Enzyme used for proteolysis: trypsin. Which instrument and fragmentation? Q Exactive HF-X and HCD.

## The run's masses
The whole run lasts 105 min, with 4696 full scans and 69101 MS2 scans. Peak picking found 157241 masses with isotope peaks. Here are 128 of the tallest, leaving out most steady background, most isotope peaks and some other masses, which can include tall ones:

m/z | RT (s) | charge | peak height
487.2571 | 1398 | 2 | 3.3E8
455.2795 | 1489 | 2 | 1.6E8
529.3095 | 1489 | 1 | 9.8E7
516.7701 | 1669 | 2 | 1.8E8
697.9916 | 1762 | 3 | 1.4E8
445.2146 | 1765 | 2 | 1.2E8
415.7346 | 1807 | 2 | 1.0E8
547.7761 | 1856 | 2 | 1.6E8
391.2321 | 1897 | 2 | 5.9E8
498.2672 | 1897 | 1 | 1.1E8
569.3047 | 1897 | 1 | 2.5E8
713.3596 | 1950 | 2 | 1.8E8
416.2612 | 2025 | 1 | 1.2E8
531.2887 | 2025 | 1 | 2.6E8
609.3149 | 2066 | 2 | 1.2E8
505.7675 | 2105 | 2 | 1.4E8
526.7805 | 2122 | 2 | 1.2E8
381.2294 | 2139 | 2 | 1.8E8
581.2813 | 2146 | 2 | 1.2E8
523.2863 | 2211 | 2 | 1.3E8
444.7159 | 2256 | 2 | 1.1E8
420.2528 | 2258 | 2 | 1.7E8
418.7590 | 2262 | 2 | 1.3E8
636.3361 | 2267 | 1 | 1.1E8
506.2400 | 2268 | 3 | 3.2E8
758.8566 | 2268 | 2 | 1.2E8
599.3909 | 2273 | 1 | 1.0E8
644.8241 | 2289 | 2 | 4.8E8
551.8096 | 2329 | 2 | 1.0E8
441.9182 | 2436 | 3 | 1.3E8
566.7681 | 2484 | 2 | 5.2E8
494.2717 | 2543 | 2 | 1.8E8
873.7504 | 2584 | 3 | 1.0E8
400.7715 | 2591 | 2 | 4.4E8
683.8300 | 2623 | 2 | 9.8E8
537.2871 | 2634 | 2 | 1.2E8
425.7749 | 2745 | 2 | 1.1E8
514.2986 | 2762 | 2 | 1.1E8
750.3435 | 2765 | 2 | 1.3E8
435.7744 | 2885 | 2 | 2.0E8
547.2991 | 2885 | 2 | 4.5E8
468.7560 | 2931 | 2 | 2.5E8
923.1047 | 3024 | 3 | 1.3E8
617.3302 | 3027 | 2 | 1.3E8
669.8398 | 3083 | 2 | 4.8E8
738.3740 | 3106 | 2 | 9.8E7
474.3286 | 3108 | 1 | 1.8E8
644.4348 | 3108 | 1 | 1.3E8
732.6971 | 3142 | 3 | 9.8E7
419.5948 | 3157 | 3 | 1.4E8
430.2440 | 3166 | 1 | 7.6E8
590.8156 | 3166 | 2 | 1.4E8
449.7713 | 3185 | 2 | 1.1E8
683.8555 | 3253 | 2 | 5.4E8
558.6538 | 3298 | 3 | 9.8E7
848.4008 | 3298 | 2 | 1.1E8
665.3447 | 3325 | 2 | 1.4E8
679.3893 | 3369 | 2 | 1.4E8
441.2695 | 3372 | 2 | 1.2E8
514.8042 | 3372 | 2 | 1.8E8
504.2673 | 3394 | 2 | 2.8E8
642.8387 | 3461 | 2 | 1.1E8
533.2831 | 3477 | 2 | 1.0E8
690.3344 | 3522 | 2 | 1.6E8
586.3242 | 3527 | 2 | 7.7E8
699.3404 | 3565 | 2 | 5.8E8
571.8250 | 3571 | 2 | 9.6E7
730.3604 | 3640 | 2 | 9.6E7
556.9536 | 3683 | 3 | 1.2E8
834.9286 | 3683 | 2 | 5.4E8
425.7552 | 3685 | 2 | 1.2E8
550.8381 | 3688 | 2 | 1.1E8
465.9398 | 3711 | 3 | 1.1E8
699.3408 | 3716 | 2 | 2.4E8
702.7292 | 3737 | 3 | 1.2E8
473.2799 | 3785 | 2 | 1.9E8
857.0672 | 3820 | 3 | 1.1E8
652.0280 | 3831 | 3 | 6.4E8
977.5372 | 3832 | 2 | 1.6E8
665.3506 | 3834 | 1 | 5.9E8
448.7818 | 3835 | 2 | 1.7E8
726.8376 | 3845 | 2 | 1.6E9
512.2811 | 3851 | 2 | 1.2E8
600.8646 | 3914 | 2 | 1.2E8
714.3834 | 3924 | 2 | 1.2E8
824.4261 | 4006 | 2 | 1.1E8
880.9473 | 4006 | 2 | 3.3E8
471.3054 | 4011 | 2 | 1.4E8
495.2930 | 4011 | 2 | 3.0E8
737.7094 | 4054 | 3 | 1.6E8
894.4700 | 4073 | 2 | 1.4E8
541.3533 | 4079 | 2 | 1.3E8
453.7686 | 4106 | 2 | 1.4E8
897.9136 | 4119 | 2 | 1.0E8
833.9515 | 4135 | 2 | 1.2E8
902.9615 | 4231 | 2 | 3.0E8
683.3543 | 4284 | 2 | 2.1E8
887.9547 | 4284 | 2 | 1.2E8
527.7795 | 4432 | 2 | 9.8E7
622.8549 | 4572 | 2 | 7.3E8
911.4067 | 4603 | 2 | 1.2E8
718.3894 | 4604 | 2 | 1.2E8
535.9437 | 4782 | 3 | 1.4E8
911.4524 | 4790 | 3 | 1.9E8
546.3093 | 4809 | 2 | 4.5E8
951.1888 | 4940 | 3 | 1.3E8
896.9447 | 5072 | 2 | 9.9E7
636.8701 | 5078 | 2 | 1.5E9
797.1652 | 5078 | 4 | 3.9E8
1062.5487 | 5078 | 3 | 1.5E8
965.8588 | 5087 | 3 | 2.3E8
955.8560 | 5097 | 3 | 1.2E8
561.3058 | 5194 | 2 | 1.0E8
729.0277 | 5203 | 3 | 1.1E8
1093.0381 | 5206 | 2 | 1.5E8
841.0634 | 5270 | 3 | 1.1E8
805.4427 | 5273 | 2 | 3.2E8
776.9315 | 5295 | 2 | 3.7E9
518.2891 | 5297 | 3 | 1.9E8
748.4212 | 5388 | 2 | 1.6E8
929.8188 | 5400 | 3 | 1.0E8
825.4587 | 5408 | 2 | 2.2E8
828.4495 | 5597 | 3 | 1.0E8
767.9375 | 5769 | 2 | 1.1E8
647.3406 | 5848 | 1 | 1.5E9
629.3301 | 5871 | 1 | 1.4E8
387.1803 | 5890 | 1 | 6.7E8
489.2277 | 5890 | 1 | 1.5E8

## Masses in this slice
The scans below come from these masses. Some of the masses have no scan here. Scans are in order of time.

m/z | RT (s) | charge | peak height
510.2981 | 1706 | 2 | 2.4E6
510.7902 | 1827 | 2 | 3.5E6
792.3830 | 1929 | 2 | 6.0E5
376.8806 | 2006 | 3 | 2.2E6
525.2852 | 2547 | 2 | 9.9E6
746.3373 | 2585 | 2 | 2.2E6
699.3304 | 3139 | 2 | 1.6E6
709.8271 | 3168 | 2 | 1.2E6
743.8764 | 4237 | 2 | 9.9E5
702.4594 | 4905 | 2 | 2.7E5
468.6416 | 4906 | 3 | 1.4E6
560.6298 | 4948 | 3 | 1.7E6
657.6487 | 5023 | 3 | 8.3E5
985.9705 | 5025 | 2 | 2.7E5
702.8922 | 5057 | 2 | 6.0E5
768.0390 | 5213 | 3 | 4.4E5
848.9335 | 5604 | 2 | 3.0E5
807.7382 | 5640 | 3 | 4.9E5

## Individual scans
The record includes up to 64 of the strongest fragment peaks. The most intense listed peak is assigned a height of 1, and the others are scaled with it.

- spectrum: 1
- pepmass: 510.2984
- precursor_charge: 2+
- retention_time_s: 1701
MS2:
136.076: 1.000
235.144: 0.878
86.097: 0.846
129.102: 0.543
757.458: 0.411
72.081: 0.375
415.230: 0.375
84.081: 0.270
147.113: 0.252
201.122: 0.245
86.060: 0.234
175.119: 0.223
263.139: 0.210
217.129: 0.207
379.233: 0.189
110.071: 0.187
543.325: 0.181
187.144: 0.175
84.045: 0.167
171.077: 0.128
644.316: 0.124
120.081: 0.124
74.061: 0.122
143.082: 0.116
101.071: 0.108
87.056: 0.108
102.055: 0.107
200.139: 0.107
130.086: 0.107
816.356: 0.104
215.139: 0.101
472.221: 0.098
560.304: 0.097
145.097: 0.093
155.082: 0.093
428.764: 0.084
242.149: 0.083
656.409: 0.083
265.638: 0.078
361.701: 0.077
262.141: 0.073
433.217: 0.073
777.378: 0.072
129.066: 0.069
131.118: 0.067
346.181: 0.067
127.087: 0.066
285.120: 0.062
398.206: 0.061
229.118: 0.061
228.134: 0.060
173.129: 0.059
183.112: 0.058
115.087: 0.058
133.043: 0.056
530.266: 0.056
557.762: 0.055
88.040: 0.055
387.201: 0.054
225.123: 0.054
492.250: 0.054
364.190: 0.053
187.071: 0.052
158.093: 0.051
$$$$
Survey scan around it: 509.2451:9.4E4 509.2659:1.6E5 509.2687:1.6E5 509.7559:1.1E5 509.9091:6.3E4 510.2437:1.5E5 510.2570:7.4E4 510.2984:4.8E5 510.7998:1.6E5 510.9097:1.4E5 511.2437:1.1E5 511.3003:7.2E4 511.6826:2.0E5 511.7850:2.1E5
Top hit: YVTIKPNGK
Chance of being right: 0.99
Explained peaks:
mz,ion
72.081,immonium V
74.061,immonium T
84.081,immonium K-NH3
86.097,immonium L/I
87.056,immonium N
129.102,y1-H2O
130.086,y1-NH3
136.076,immonium Y
147.113,y1
173.129,VT-CO internal
183.112,VT-H2O internal
187.144,TI-CO internal
201.122,VT internal
215.139,TI internal
235.144,a2
263.139,b2
364.190,b3
379.233,y7²⁺
398.206,y4-NH3
415.230,y4
428.764,y8²⁺
543.325,y5
656.409,y6
757.458,y7

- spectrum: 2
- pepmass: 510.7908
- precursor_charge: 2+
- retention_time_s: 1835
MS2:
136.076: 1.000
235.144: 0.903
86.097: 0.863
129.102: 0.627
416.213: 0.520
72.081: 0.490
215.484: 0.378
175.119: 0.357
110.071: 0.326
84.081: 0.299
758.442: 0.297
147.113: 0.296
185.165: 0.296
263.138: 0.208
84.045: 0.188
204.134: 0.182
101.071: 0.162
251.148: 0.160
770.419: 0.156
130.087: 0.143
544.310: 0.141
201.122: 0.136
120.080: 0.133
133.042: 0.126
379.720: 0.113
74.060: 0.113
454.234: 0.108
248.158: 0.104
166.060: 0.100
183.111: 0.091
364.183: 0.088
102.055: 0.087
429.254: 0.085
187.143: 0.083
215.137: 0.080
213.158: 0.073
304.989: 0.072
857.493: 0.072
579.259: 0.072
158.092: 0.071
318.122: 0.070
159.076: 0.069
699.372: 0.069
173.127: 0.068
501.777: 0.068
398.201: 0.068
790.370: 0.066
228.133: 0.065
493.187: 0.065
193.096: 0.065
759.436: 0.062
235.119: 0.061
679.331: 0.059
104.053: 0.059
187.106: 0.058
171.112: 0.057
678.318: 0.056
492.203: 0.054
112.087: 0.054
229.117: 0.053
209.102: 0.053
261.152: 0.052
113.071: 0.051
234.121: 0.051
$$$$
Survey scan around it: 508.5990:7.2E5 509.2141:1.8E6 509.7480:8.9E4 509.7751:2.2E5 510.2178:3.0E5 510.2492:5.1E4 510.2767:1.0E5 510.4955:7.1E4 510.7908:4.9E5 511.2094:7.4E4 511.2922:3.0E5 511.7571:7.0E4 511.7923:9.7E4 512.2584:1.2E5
Compared with scan 1, this peptide measures about 0.98 Da heavier. Recurring here: scan 1's b2, b3 and y1. Shifted by that mass, divided by the ion's charge: that scan's y4 to 416.213, y5 to 544.310, y7 to 758.442, y7²⁺ to 379.720, y8²⁺ to 429.254.
Top hit: YVTIKPN(+0.98)GK
Chance of being right: 0.95
Explained peaks:
mz,ion
72.081,immonium V
74.060,immonium T
84.081,immonium K-NH3
86.097,immonium L/I
129.102,y1-H2O
130.087,y1-NH3
136.076,immonium Y
147.113,y1
173.127,VT-CO internal
183.111,VT-H2O internal
187.106,y2-NH3
187.143,TI-CO internal
201.122,VT internal
204.134,y2
215.137,TI internal
235.144,a2
263.138,b2
364.183,b3
379.720,y7²⁺
398.201,y4-H2O
416.213,y4
429.254,y8²⁺
501.777,parent-H2O²⁺
544.310,y5
758.442,y7
857.493,y8

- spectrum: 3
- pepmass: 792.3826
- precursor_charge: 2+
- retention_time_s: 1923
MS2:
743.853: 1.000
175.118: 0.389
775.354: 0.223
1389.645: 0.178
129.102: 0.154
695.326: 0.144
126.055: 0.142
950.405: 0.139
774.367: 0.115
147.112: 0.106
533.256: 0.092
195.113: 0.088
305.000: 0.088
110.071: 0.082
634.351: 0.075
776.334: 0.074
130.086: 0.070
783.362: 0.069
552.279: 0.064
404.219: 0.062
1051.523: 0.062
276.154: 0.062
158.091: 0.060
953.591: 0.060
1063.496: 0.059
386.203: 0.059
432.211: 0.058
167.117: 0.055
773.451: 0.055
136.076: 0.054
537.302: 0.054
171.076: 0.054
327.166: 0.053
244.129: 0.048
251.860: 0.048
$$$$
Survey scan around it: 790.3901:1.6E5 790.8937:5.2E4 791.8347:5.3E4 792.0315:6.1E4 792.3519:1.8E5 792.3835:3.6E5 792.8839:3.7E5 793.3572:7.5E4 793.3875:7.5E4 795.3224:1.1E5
Top hit: PPPTQLSSQDEQEK
Chance of being right: 0.99
Explained peaks:
mz,ion
129.102,y1-H2O
130.086,y1-NH3
147.112,y1
167.117,a2
195.113,b2
276.154,y2
327.166,PTQ internal
386.203,y3-H2O
404.219,y3
533.256,y4
537.302,PPTQL internal
634.351,b6
695.326,y12²⁺
743.853,y13²⁺
776.334,y6
783.362,parent-H2O²⁺
950.405,y8
1051.523,b10
1063.496,y9
1389.645,y12

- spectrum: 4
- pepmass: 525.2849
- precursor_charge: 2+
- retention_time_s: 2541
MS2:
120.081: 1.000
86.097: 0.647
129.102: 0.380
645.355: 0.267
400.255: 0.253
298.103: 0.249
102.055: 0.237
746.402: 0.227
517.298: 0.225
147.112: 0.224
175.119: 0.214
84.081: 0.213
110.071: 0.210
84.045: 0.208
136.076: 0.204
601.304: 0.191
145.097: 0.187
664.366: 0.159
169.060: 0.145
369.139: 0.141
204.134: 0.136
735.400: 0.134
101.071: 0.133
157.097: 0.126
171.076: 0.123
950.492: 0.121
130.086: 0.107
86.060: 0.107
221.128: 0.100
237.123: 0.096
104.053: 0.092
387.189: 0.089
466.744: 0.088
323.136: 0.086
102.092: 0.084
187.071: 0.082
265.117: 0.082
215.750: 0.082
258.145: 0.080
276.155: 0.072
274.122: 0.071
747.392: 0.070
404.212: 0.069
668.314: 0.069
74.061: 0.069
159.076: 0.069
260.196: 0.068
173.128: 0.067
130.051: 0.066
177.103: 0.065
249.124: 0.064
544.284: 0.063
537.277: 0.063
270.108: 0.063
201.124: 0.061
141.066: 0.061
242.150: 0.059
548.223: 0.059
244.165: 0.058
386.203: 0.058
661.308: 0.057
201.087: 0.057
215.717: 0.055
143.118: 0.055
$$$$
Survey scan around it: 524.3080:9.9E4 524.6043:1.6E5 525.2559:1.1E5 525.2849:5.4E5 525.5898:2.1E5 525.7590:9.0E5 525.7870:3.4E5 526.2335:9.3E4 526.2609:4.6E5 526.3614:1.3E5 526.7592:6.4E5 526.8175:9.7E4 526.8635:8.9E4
Top hit: VGFTGSTPVGK
Chance of being right: 0.99
Explained peaks:
mz,ion
74.061,immonium T
84.081,immonium K-NH3
120.081,immonium F
129.102,a2
130.086,y1-NH3
147.112,y1
157.097,b2
204.134,y2
242.150,y5-H2O²⁺
400.255,y4
466.744,y10-H2O²⁺
645.355,y7
746.402,y8
950.492,y10

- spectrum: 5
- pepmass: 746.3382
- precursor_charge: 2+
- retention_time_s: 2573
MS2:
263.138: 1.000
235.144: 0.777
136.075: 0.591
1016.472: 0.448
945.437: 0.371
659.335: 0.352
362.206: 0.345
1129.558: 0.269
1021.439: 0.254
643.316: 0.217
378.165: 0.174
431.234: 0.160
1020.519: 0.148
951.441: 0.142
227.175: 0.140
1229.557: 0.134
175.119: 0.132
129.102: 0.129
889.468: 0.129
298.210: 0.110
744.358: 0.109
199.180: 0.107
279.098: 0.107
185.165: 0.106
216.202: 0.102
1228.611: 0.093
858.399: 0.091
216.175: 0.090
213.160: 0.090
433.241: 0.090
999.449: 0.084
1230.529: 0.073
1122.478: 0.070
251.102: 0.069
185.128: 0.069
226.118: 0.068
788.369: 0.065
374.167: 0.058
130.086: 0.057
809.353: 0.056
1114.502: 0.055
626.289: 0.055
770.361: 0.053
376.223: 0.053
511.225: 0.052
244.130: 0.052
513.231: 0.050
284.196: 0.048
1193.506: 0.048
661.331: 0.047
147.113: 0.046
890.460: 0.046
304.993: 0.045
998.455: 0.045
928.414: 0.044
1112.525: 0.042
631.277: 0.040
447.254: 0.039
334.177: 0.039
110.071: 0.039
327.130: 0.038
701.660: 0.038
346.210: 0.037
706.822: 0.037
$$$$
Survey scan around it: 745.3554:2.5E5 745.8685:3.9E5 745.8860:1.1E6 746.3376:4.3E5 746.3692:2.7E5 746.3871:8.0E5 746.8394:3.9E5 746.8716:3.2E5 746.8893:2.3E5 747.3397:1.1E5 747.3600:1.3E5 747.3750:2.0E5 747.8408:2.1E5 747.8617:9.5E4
Top hit: VYDYYEPESQAK
Chance of being right: 0.99
Explained peaks:
mz,ion
129.102,y1-H2O
130.086,y1-NH3
136.075,immonium Y
147.113,y1
235.144,a2
251.102,YD-CO internal
263.138,b2
279.098,YD internal
346.210,y3
378.165,b3
433.241,y4
513.231,PESQA internal
659.335,y6
770.361,y7-H2O
788.369,y7
951.441,y8
1114.502,y9

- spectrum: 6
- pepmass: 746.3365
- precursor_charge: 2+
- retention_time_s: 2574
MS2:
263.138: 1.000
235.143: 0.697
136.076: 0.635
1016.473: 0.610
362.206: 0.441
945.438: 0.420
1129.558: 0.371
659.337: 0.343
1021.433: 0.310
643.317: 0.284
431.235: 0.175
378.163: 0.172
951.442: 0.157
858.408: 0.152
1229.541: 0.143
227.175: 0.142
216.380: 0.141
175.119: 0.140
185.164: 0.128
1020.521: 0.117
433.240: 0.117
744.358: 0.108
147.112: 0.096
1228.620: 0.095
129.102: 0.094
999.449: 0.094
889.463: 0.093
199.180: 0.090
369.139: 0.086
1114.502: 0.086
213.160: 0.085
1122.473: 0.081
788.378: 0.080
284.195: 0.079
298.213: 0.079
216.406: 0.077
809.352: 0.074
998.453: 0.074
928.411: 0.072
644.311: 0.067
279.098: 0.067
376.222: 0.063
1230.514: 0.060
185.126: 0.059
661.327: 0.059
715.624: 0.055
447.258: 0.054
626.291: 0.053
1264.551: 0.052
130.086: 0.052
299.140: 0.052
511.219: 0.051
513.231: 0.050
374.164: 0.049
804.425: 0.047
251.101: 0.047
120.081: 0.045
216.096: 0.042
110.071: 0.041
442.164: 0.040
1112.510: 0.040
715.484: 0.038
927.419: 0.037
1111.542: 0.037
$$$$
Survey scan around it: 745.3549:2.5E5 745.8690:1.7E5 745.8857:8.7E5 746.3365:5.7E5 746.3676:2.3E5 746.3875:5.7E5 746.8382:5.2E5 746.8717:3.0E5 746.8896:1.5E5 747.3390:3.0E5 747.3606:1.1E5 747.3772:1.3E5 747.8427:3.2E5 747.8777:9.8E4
Same precursor as scan 5 and at about the same time. The peaks in common include that scan's b2, b3, y1, y4, y6, y7, y8 and y9.
Top hit: VYDYYEPESQAK
Chance of being right: 0.99
Explained peaks:
mz,ion
129.102,y1-H2O
130.086,y1-NH3
136.076,immonium Y
147.112,y1
235.143,a2
263.138,b2
378.163,b3
433.240,y4
513.231,PESQA internal
659.337,y6
788.378,y7
951.442,y8
1114.502,y9
1229.541,y10

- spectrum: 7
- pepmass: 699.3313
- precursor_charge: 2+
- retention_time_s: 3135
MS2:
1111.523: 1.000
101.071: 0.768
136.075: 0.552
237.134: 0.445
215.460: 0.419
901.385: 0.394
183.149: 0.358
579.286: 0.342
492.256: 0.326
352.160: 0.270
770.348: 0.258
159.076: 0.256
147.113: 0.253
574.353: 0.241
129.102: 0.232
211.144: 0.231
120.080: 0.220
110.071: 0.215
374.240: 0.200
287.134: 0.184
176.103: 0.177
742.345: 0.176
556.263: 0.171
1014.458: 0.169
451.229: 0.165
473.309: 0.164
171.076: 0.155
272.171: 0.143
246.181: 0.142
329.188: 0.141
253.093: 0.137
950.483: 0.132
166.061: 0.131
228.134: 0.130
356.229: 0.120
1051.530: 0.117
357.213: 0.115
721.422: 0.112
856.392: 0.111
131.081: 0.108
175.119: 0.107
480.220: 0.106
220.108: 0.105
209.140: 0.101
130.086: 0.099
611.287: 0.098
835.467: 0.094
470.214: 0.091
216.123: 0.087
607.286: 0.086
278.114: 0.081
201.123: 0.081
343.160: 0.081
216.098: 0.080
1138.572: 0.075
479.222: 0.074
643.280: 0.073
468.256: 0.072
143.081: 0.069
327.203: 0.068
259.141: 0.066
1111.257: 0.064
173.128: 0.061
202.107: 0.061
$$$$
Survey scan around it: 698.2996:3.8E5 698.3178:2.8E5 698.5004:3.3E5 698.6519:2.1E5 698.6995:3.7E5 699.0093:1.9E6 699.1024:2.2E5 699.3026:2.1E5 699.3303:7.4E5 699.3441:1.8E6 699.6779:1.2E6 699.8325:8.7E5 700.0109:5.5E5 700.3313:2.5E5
Top hit: TGQPIMYDYGPR
Chance of being right: 0.99
Explained peaks:
mz,ion
101.071,immonium Q
131.081,a2
136.075,immonium Y
159.076,b2
175.119,y1
259.141,a3
272.171,y2
287.134,b3
329.188,y3
492.256,y4
556.263,y9²⁺
607.286,y5
611.287,b6-NH3
770.348,y6
901.385,y7
1014.458,y8
1111.523,y9

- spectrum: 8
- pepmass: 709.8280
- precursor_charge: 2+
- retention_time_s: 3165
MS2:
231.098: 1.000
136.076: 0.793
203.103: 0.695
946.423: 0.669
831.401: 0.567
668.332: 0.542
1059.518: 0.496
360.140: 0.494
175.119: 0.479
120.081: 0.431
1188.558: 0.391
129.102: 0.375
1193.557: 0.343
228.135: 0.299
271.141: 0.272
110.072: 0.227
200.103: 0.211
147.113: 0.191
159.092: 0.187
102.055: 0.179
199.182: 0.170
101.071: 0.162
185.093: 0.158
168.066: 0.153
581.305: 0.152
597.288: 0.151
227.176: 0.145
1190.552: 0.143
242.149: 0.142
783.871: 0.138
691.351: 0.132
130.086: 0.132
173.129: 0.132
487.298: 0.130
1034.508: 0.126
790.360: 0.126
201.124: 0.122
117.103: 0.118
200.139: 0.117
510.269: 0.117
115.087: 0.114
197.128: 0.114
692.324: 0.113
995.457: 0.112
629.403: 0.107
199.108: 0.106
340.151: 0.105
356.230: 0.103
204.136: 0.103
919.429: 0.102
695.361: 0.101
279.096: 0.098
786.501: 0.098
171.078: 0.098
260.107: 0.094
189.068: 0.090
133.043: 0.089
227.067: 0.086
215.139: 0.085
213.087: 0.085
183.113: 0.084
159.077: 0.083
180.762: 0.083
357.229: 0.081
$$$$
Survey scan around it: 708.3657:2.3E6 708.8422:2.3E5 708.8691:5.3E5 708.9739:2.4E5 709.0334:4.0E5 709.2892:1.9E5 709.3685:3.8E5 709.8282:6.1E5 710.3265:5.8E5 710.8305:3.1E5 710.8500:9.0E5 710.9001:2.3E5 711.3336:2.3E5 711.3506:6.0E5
Top hit: TEELDYSASTFR
Chance of being right: 0.99
Explained peaks:
mz,ion
102.055,immonium E
120.081,immonium F
136.076,immonium Y
159.077,SA internal
175.119,y1
203.103,a2
213.087,b2-H2O
231.098,b2
279.096,DY internal
360.140,b3
510.269,y4
581.305,y5
668.332,y6
831.401,y7
946.423,y8
1059.518,y9
1188.558,y10

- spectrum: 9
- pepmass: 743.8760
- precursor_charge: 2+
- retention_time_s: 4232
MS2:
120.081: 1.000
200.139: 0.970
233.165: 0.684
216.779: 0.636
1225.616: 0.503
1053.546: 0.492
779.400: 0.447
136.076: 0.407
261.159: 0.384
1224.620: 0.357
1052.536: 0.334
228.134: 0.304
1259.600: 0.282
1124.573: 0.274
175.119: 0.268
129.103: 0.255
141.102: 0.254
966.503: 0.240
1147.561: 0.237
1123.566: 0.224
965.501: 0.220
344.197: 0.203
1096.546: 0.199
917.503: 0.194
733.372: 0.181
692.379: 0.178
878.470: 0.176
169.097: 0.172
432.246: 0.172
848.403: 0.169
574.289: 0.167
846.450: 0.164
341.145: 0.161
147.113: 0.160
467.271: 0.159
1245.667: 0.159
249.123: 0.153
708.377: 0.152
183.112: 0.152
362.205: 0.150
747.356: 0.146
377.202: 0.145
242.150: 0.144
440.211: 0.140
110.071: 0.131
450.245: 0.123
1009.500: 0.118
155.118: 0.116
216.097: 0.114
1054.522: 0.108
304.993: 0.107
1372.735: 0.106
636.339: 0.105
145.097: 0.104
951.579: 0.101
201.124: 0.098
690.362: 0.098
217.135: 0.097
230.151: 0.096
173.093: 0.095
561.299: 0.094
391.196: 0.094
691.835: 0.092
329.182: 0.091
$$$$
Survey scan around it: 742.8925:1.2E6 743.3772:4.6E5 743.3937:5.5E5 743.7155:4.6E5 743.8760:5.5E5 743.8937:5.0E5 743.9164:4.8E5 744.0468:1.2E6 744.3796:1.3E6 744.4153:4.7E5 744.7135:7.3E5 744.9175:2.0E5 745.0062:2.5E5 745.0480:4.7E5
Top hit: NIYSYLGEAVTEK
Chance of being right: 0.80
Next best: something else - 0.20
Explained peaks:
mz,ion
129.103,y1-H2O
136.076,immonium Y
147.113,y1
200.139,a2
228.134,b2
377.202,y3
391.196,b3
733.372,y7
846.450,y8
1096.546,y10
1259.600,y11

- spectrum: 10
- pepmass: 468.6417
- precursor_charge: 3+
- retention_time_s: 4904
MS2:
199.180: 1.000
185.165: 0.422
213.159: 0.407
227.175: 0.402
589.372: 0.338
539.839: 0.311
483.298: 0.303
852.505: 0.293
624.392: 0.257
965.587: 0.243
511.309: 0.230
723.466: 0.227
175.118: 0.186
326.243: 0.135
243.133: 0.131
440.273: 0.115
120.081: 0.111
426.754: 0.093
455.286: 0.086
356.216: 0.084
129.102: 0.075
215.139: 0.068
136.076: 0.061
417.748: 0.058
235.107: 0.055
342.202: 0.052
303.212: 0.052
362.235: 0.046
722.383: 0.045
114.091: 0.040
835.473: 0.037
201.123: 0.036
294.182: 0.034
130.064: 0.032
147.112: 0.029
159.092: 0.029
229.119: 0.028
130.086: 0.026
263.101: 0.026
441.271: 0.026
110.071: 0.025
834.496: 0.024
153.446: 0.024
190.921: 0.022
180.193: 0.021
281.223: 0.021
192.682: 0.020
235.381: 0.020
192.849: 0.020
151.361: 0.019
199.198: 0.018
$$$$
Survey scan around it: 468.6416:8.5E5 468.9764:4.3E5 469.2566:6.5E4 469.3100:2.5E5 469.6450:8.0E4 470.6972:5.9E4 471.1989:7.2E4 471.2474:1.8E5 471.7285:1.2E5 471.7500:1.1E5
Top hit: LIVLLEVLAHKR
Chance of being right: 0.99
Explained peaks:
mz,ion
110.071,immonium H
175.118,y1
185.165,IV-CO internal
199.180,a2
201.123,EV-CO internal
213.159,IV internal
215.139,LE-CO internal
227.175,b2
229.119,EV internal
243.133,LE internal
303.212,y2
326.243,b3
342.202,LEV internal
356.216,LLE internal
362.235,y6²⁺
417.748,y7-H2O²⁺
426.754,y7²⁺
440.273,y3
455.286,VLLE internal
483.298,y8²⁺
511.309,y4
539.839,y9²⁺
589.372,y10²⁺
624.392,y5
723.466,y6
834.496,y7-H2O
835.473,y7-NH3
852.505,y7
965.587,y8

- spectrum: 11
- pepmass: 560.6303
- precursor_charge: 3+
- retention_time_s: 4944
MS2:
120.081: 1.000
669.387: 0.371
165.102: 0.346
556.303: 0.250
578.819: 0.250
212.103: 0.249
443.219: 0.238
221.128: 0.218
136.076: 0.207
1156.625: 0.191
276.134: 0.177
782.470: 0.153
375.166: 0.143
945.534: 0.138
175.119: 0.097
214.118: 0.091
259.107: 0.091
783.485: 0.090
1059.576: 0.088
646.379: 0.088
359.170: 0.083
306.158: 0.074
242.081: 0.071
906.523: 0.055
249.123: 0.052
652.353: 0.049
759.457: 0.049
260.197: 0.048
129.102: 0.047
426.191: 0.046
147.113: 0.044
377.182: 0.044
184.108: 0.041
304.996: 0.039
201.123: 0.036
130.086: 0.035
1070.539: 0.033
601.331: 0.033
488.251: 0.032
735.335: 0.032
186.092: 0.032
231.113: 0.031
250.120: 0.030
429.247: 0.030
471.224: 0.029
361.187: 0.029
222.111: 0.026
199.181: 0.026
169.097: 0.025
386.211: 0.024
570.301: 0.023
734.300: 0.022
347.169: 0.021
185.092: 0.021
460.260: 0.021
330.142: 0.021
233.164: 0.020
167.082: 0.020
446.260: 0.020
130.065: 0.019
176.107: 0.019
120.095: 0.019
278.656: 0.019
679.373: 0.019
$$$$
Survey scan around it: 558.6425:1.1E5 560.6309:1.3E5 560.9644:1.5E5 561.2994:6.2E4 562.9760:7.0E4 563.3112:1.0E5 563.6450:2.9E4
Top hit: FQTFPNYLLIHMR
Chance of being right: 0.99
Explained peaks:
mz,ion
120.081,immonium F
136.076,immonium Y
175.119,y1
184.108,PN-CO internal
212.103,PN internal
221.128,TF-CO internal
222.111,y3²⁺
231.113,TF-H2O internal
249.123,TF internal
259.107,b2-NH3
276.134,b2
278.656,y4²⁺
306.158,y2
359.170,b3-H2O
375.166,PNY internal
377.182,b3
426.191,y3-NH3
443.219,y3
488.251,PNYL internal
556.303,y4
570.301,y9-NH3²⁺
578.819,y9²⁺
601.331,PNYLL internal
652.353,y10²⁺
669.387,y5
782.470,y6
945.534,y7
1059.576,y8
1156.625,y9

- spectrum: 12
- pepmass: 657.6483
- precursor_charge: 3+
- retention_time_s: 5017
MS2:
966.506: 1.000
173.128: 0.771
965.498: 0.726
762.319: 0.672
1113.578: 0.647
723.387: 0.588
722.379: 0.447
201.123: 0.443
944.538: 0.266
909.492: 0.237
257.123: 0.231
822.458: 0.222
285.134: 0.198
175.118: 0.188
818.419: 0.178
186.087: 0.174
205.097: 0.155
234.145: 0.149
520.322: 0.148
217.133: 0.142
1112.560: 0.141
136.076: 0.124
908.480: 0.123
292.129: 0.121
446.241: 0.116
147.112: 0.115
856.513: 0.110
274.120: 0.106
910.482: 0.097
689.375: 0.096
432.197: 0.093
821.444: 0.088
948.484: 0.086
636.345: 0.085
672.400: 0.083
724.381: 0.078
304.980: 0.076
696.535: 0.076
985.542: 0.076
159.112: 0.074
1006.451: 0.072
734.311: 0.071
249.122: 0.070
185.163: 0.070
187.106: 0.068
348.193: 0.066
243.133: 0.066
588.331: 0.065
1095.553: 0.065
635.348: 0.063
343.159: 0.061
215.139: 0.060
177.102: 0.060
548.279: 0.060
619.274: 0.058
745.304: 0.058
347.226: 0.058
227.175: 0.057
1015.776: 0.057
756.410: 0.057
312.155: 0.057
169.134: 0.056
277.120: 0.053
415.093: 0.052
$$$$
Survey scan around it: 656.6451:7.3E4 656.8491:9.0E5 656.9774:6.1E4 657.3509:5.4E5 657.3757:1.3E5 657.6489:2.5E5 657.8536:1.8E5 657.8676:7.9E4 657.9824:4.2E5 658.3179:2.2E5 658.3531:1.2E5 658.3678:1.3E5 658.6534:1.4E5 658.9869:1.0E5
Top hit: FHFTDNPFFENDLISK
Chance of being right: 0.99
Explained peaks:
mz,ion
147.112,y1
234.145,y2
285.134,b2
343.159,NDL internal
347.226,y3
432.197,b3
548.279,y9-NH3²⁺
689.375,y6
745.304,b6-NH3
762.319,b6
818.419,y7
948.484,y8-NH3
965.498,y8
1006.451,b8
1095.553,y9-NH3
1112.560,y9

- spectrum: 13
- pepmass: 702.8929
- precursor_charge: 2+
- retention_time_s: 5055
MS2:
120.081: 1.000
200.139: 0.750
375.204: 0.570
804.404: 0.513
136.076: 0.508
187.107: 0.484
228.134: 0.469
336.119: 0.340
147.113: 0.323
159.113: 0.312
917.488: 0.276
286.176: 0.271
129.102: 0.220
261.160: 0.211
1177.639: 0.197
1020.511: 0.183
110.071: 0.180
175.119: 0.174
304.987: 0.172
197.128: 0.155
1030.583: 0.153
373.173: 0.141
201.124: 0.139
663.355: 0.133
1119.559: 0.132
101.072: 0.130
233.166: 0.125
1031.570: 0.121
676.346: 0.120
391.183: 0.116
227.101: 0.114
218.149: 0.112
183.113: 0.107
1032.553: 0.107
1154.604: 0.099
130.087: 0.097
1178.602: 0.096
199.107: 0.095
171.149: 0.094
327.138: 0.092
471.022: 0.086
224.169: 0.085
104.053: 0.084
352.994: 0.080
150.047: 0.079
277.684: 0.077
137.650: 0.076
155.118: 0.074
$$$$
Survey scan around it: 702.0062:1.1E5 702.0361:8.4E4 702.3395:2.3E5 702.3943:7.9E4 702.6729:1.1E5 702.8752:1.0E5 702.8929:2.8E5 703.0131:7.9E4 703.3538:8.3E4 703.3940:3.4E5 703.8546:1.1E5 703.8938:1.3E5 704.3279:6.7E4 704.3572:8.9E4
Top hit: NLFLLGATAIEDK
Chance of being right: 0.99
Explained peaks:
mz,ion
120.081,immonium F
129.102,y1-H2O
130.087,y1-NH3
147.113,y1
200.139,a2
228.134,b2
233.166,LF-CO internal
261.160,LF internal
286.176,TAI internal
373.173,y3-H2O
375.204,b3
391.183,y3
676.346,y6
804.404,y8
917.488,y9
1030.583,y10
1177.639,y11

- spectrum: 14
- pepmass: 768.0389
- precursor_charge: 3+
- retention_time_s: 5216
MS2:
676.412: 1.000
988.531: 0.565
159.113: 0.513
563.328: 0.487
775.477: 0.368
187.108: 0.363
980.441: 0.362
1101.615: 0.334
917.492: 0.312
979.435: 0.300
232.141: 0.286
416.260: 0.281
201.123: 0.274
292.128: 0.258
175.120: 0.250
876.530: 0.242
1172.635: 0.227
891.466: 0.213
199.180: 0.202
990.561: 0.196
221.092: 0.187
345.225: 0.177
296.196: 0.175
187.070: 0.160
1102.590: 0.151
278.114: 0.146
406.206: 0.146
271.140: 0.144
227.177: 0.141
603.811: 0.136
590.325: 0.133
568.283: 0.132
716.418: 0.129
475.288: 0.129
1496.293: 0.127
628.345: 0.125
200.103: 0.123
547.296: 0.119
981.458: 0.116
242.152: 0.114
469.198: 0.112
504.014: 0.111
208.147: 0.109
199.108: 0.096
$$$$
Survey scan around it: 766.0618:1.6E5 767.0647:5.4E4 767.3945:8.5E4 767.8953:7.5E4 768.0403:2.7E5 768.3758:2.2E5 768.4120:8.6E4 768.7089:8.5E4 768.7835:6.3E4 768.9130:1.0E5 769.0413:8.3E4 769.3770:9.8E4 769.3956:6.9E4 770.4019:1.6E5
Top hit: SVEGGEEFQGEYNTVLFAIGR
Chance of being right: 0.99
Explained peaks:
mz,ion
159.113,a2
175.120,y1
187.070,EG internal
187.108,b2
201.123,TV internal
232.141,y2
242.152,AIG internal
278.114,YN internal
345.225,y3
416.260,y4
563.328,y5
676.412,y6
775.477,y7
876.530,y8
990.561,y9

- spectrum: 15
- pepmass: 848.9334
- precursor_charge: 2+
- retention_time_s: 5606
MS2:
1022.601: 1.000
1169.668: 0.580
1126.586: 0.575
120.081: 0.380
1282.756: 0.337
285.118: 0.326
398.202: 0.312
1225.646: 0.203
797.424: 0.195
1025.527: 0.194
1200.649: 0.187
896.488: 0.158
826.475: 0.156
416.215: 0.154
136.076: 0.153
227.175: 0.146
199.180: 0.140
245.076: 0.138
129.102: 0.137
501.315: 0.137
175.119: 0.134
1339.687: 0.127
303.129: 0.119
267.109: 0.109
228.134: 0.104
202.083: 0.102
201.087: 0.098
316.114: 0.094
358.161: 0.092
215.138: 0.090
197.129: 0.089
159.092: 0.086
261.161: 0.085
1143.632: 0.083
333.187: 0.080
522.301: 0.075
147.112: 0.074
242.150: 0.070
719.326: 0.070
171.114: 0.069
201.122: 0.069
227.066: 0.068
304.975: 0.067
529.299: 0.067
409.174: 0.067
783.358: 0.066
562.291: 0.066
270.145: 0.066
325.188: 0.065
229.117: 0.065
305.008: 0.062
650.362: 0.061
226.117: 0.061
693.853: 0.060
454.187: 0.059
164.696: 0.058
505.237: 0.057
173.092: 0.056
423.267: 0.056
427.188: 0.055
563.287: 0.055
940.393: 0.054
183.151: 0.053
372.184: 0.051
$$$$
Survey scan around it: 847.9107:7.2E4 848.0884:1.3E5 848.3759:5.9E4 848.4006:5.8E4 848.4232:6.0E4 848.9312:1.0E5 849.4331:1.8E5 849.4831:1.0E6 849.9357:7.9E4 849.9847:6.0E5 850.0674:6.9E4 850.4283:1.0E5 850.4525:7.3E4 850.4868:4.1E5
Top hit: EDLNVTEVFQYLAR
Chance of being right: 0.99
Explained peaks:
mz,ion
120.081,immonium F
136.076,immonium Y
175.119,y1
227.066,b2-H2O
245.076,b2
358.161,b3
454.187,b4-H2O
522.301,y4
650.362,y5
783.358,b7-H2O
797.424,y6
896.488,y7
1025.527,y8
1126.586,y9
1225.646,y10
1339.687,y11

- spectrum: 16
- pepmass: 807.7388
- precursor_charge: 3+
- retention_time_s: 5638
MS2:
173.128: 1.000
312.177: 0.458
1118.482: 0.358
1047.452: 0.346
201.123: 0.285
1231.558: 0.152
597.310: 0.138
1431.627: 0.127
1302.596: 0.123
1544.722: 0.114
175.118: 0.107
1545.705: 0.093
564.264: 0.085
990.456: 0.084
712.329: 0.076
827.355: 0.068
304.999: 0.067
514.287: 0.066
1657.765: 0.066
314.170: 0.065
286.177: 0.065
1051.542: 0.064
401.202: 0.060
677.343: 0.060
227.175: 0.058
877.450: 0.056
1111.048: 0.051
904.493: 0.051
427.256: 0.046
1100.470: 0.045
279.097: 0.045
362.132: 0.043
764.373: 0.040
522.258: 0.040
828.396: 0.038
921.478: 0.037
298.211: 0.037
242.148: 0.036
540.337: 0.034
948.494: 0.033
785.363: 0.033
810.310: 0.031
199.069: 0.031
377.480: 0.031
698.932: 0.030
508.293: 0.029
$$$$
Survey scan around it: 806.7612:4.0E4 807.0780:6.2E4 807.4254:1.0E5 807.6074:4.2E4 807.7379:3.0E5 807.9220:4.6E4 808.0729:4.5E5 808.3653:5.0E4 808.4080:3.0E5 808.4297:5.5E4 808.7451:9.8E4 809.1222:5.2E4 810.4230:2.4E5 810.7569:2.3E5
Top hit: TVYDTALLLEAIAGYDDGLDHR
Chance of being right: 0.99
Explained peaks:
mz,ion
173.128,a2
175.118,y1
201.123,b2
227.175,LL internal
242.148,IAG internal
279.097,YD internal
286.177,TAL internal
298.211,ALL internal
312.177,y2
314.170,LEA internal
401.202,DTAL internal
597.310,y5
712.329,y6
764.373,b7
827.355,y7
877.450,b8
921.478,y17²⁺
1047.452,y9
1100.470,y10-H2O
1111.048,y20²⁺
1118.482,y10
1231.558,y11
1302.596,y12
1431.627,y13
1544.722,y14

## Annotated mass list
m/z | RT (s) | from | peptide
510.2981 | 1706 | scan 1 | YVTIKPNGK
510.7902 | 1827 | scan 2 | YVTIKPN(+0.98)GK
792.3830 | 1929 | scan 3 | PPPTQLSSQDEQEK
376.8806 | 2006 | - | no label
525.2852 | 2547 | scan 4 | VGFTGSTPVGK
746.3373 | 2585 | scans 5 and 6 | VYDYYEPESQAK
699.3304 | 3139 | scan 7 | TGQPIMYDYGPR
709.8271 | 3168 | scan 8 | TEELDYSASTFR
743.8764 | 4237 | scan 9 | NIYSYLGEAVTEK (uncertain)
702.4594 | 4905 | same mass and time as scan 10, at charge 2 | LIVLLEVLAHKR
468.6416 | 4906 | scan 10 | LIVLLEVLAHKR
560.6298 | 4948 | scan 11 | FQTFPNYLLIHMR
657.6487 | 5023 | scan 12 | FHFTDNPFFENDLISK
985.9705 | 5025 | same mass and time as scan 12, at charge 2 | FHFTDNPFFENDLISK
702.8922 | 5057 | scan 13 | NLFLLGATAIEDK
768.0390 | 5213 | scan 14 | SVEGGEEFQGEYNTVLFAIGR
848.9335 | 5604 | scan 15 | EDLNVTEVFQYLAR
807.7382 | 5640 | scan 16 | TVYDTALLLEAIAGYDDGLDHR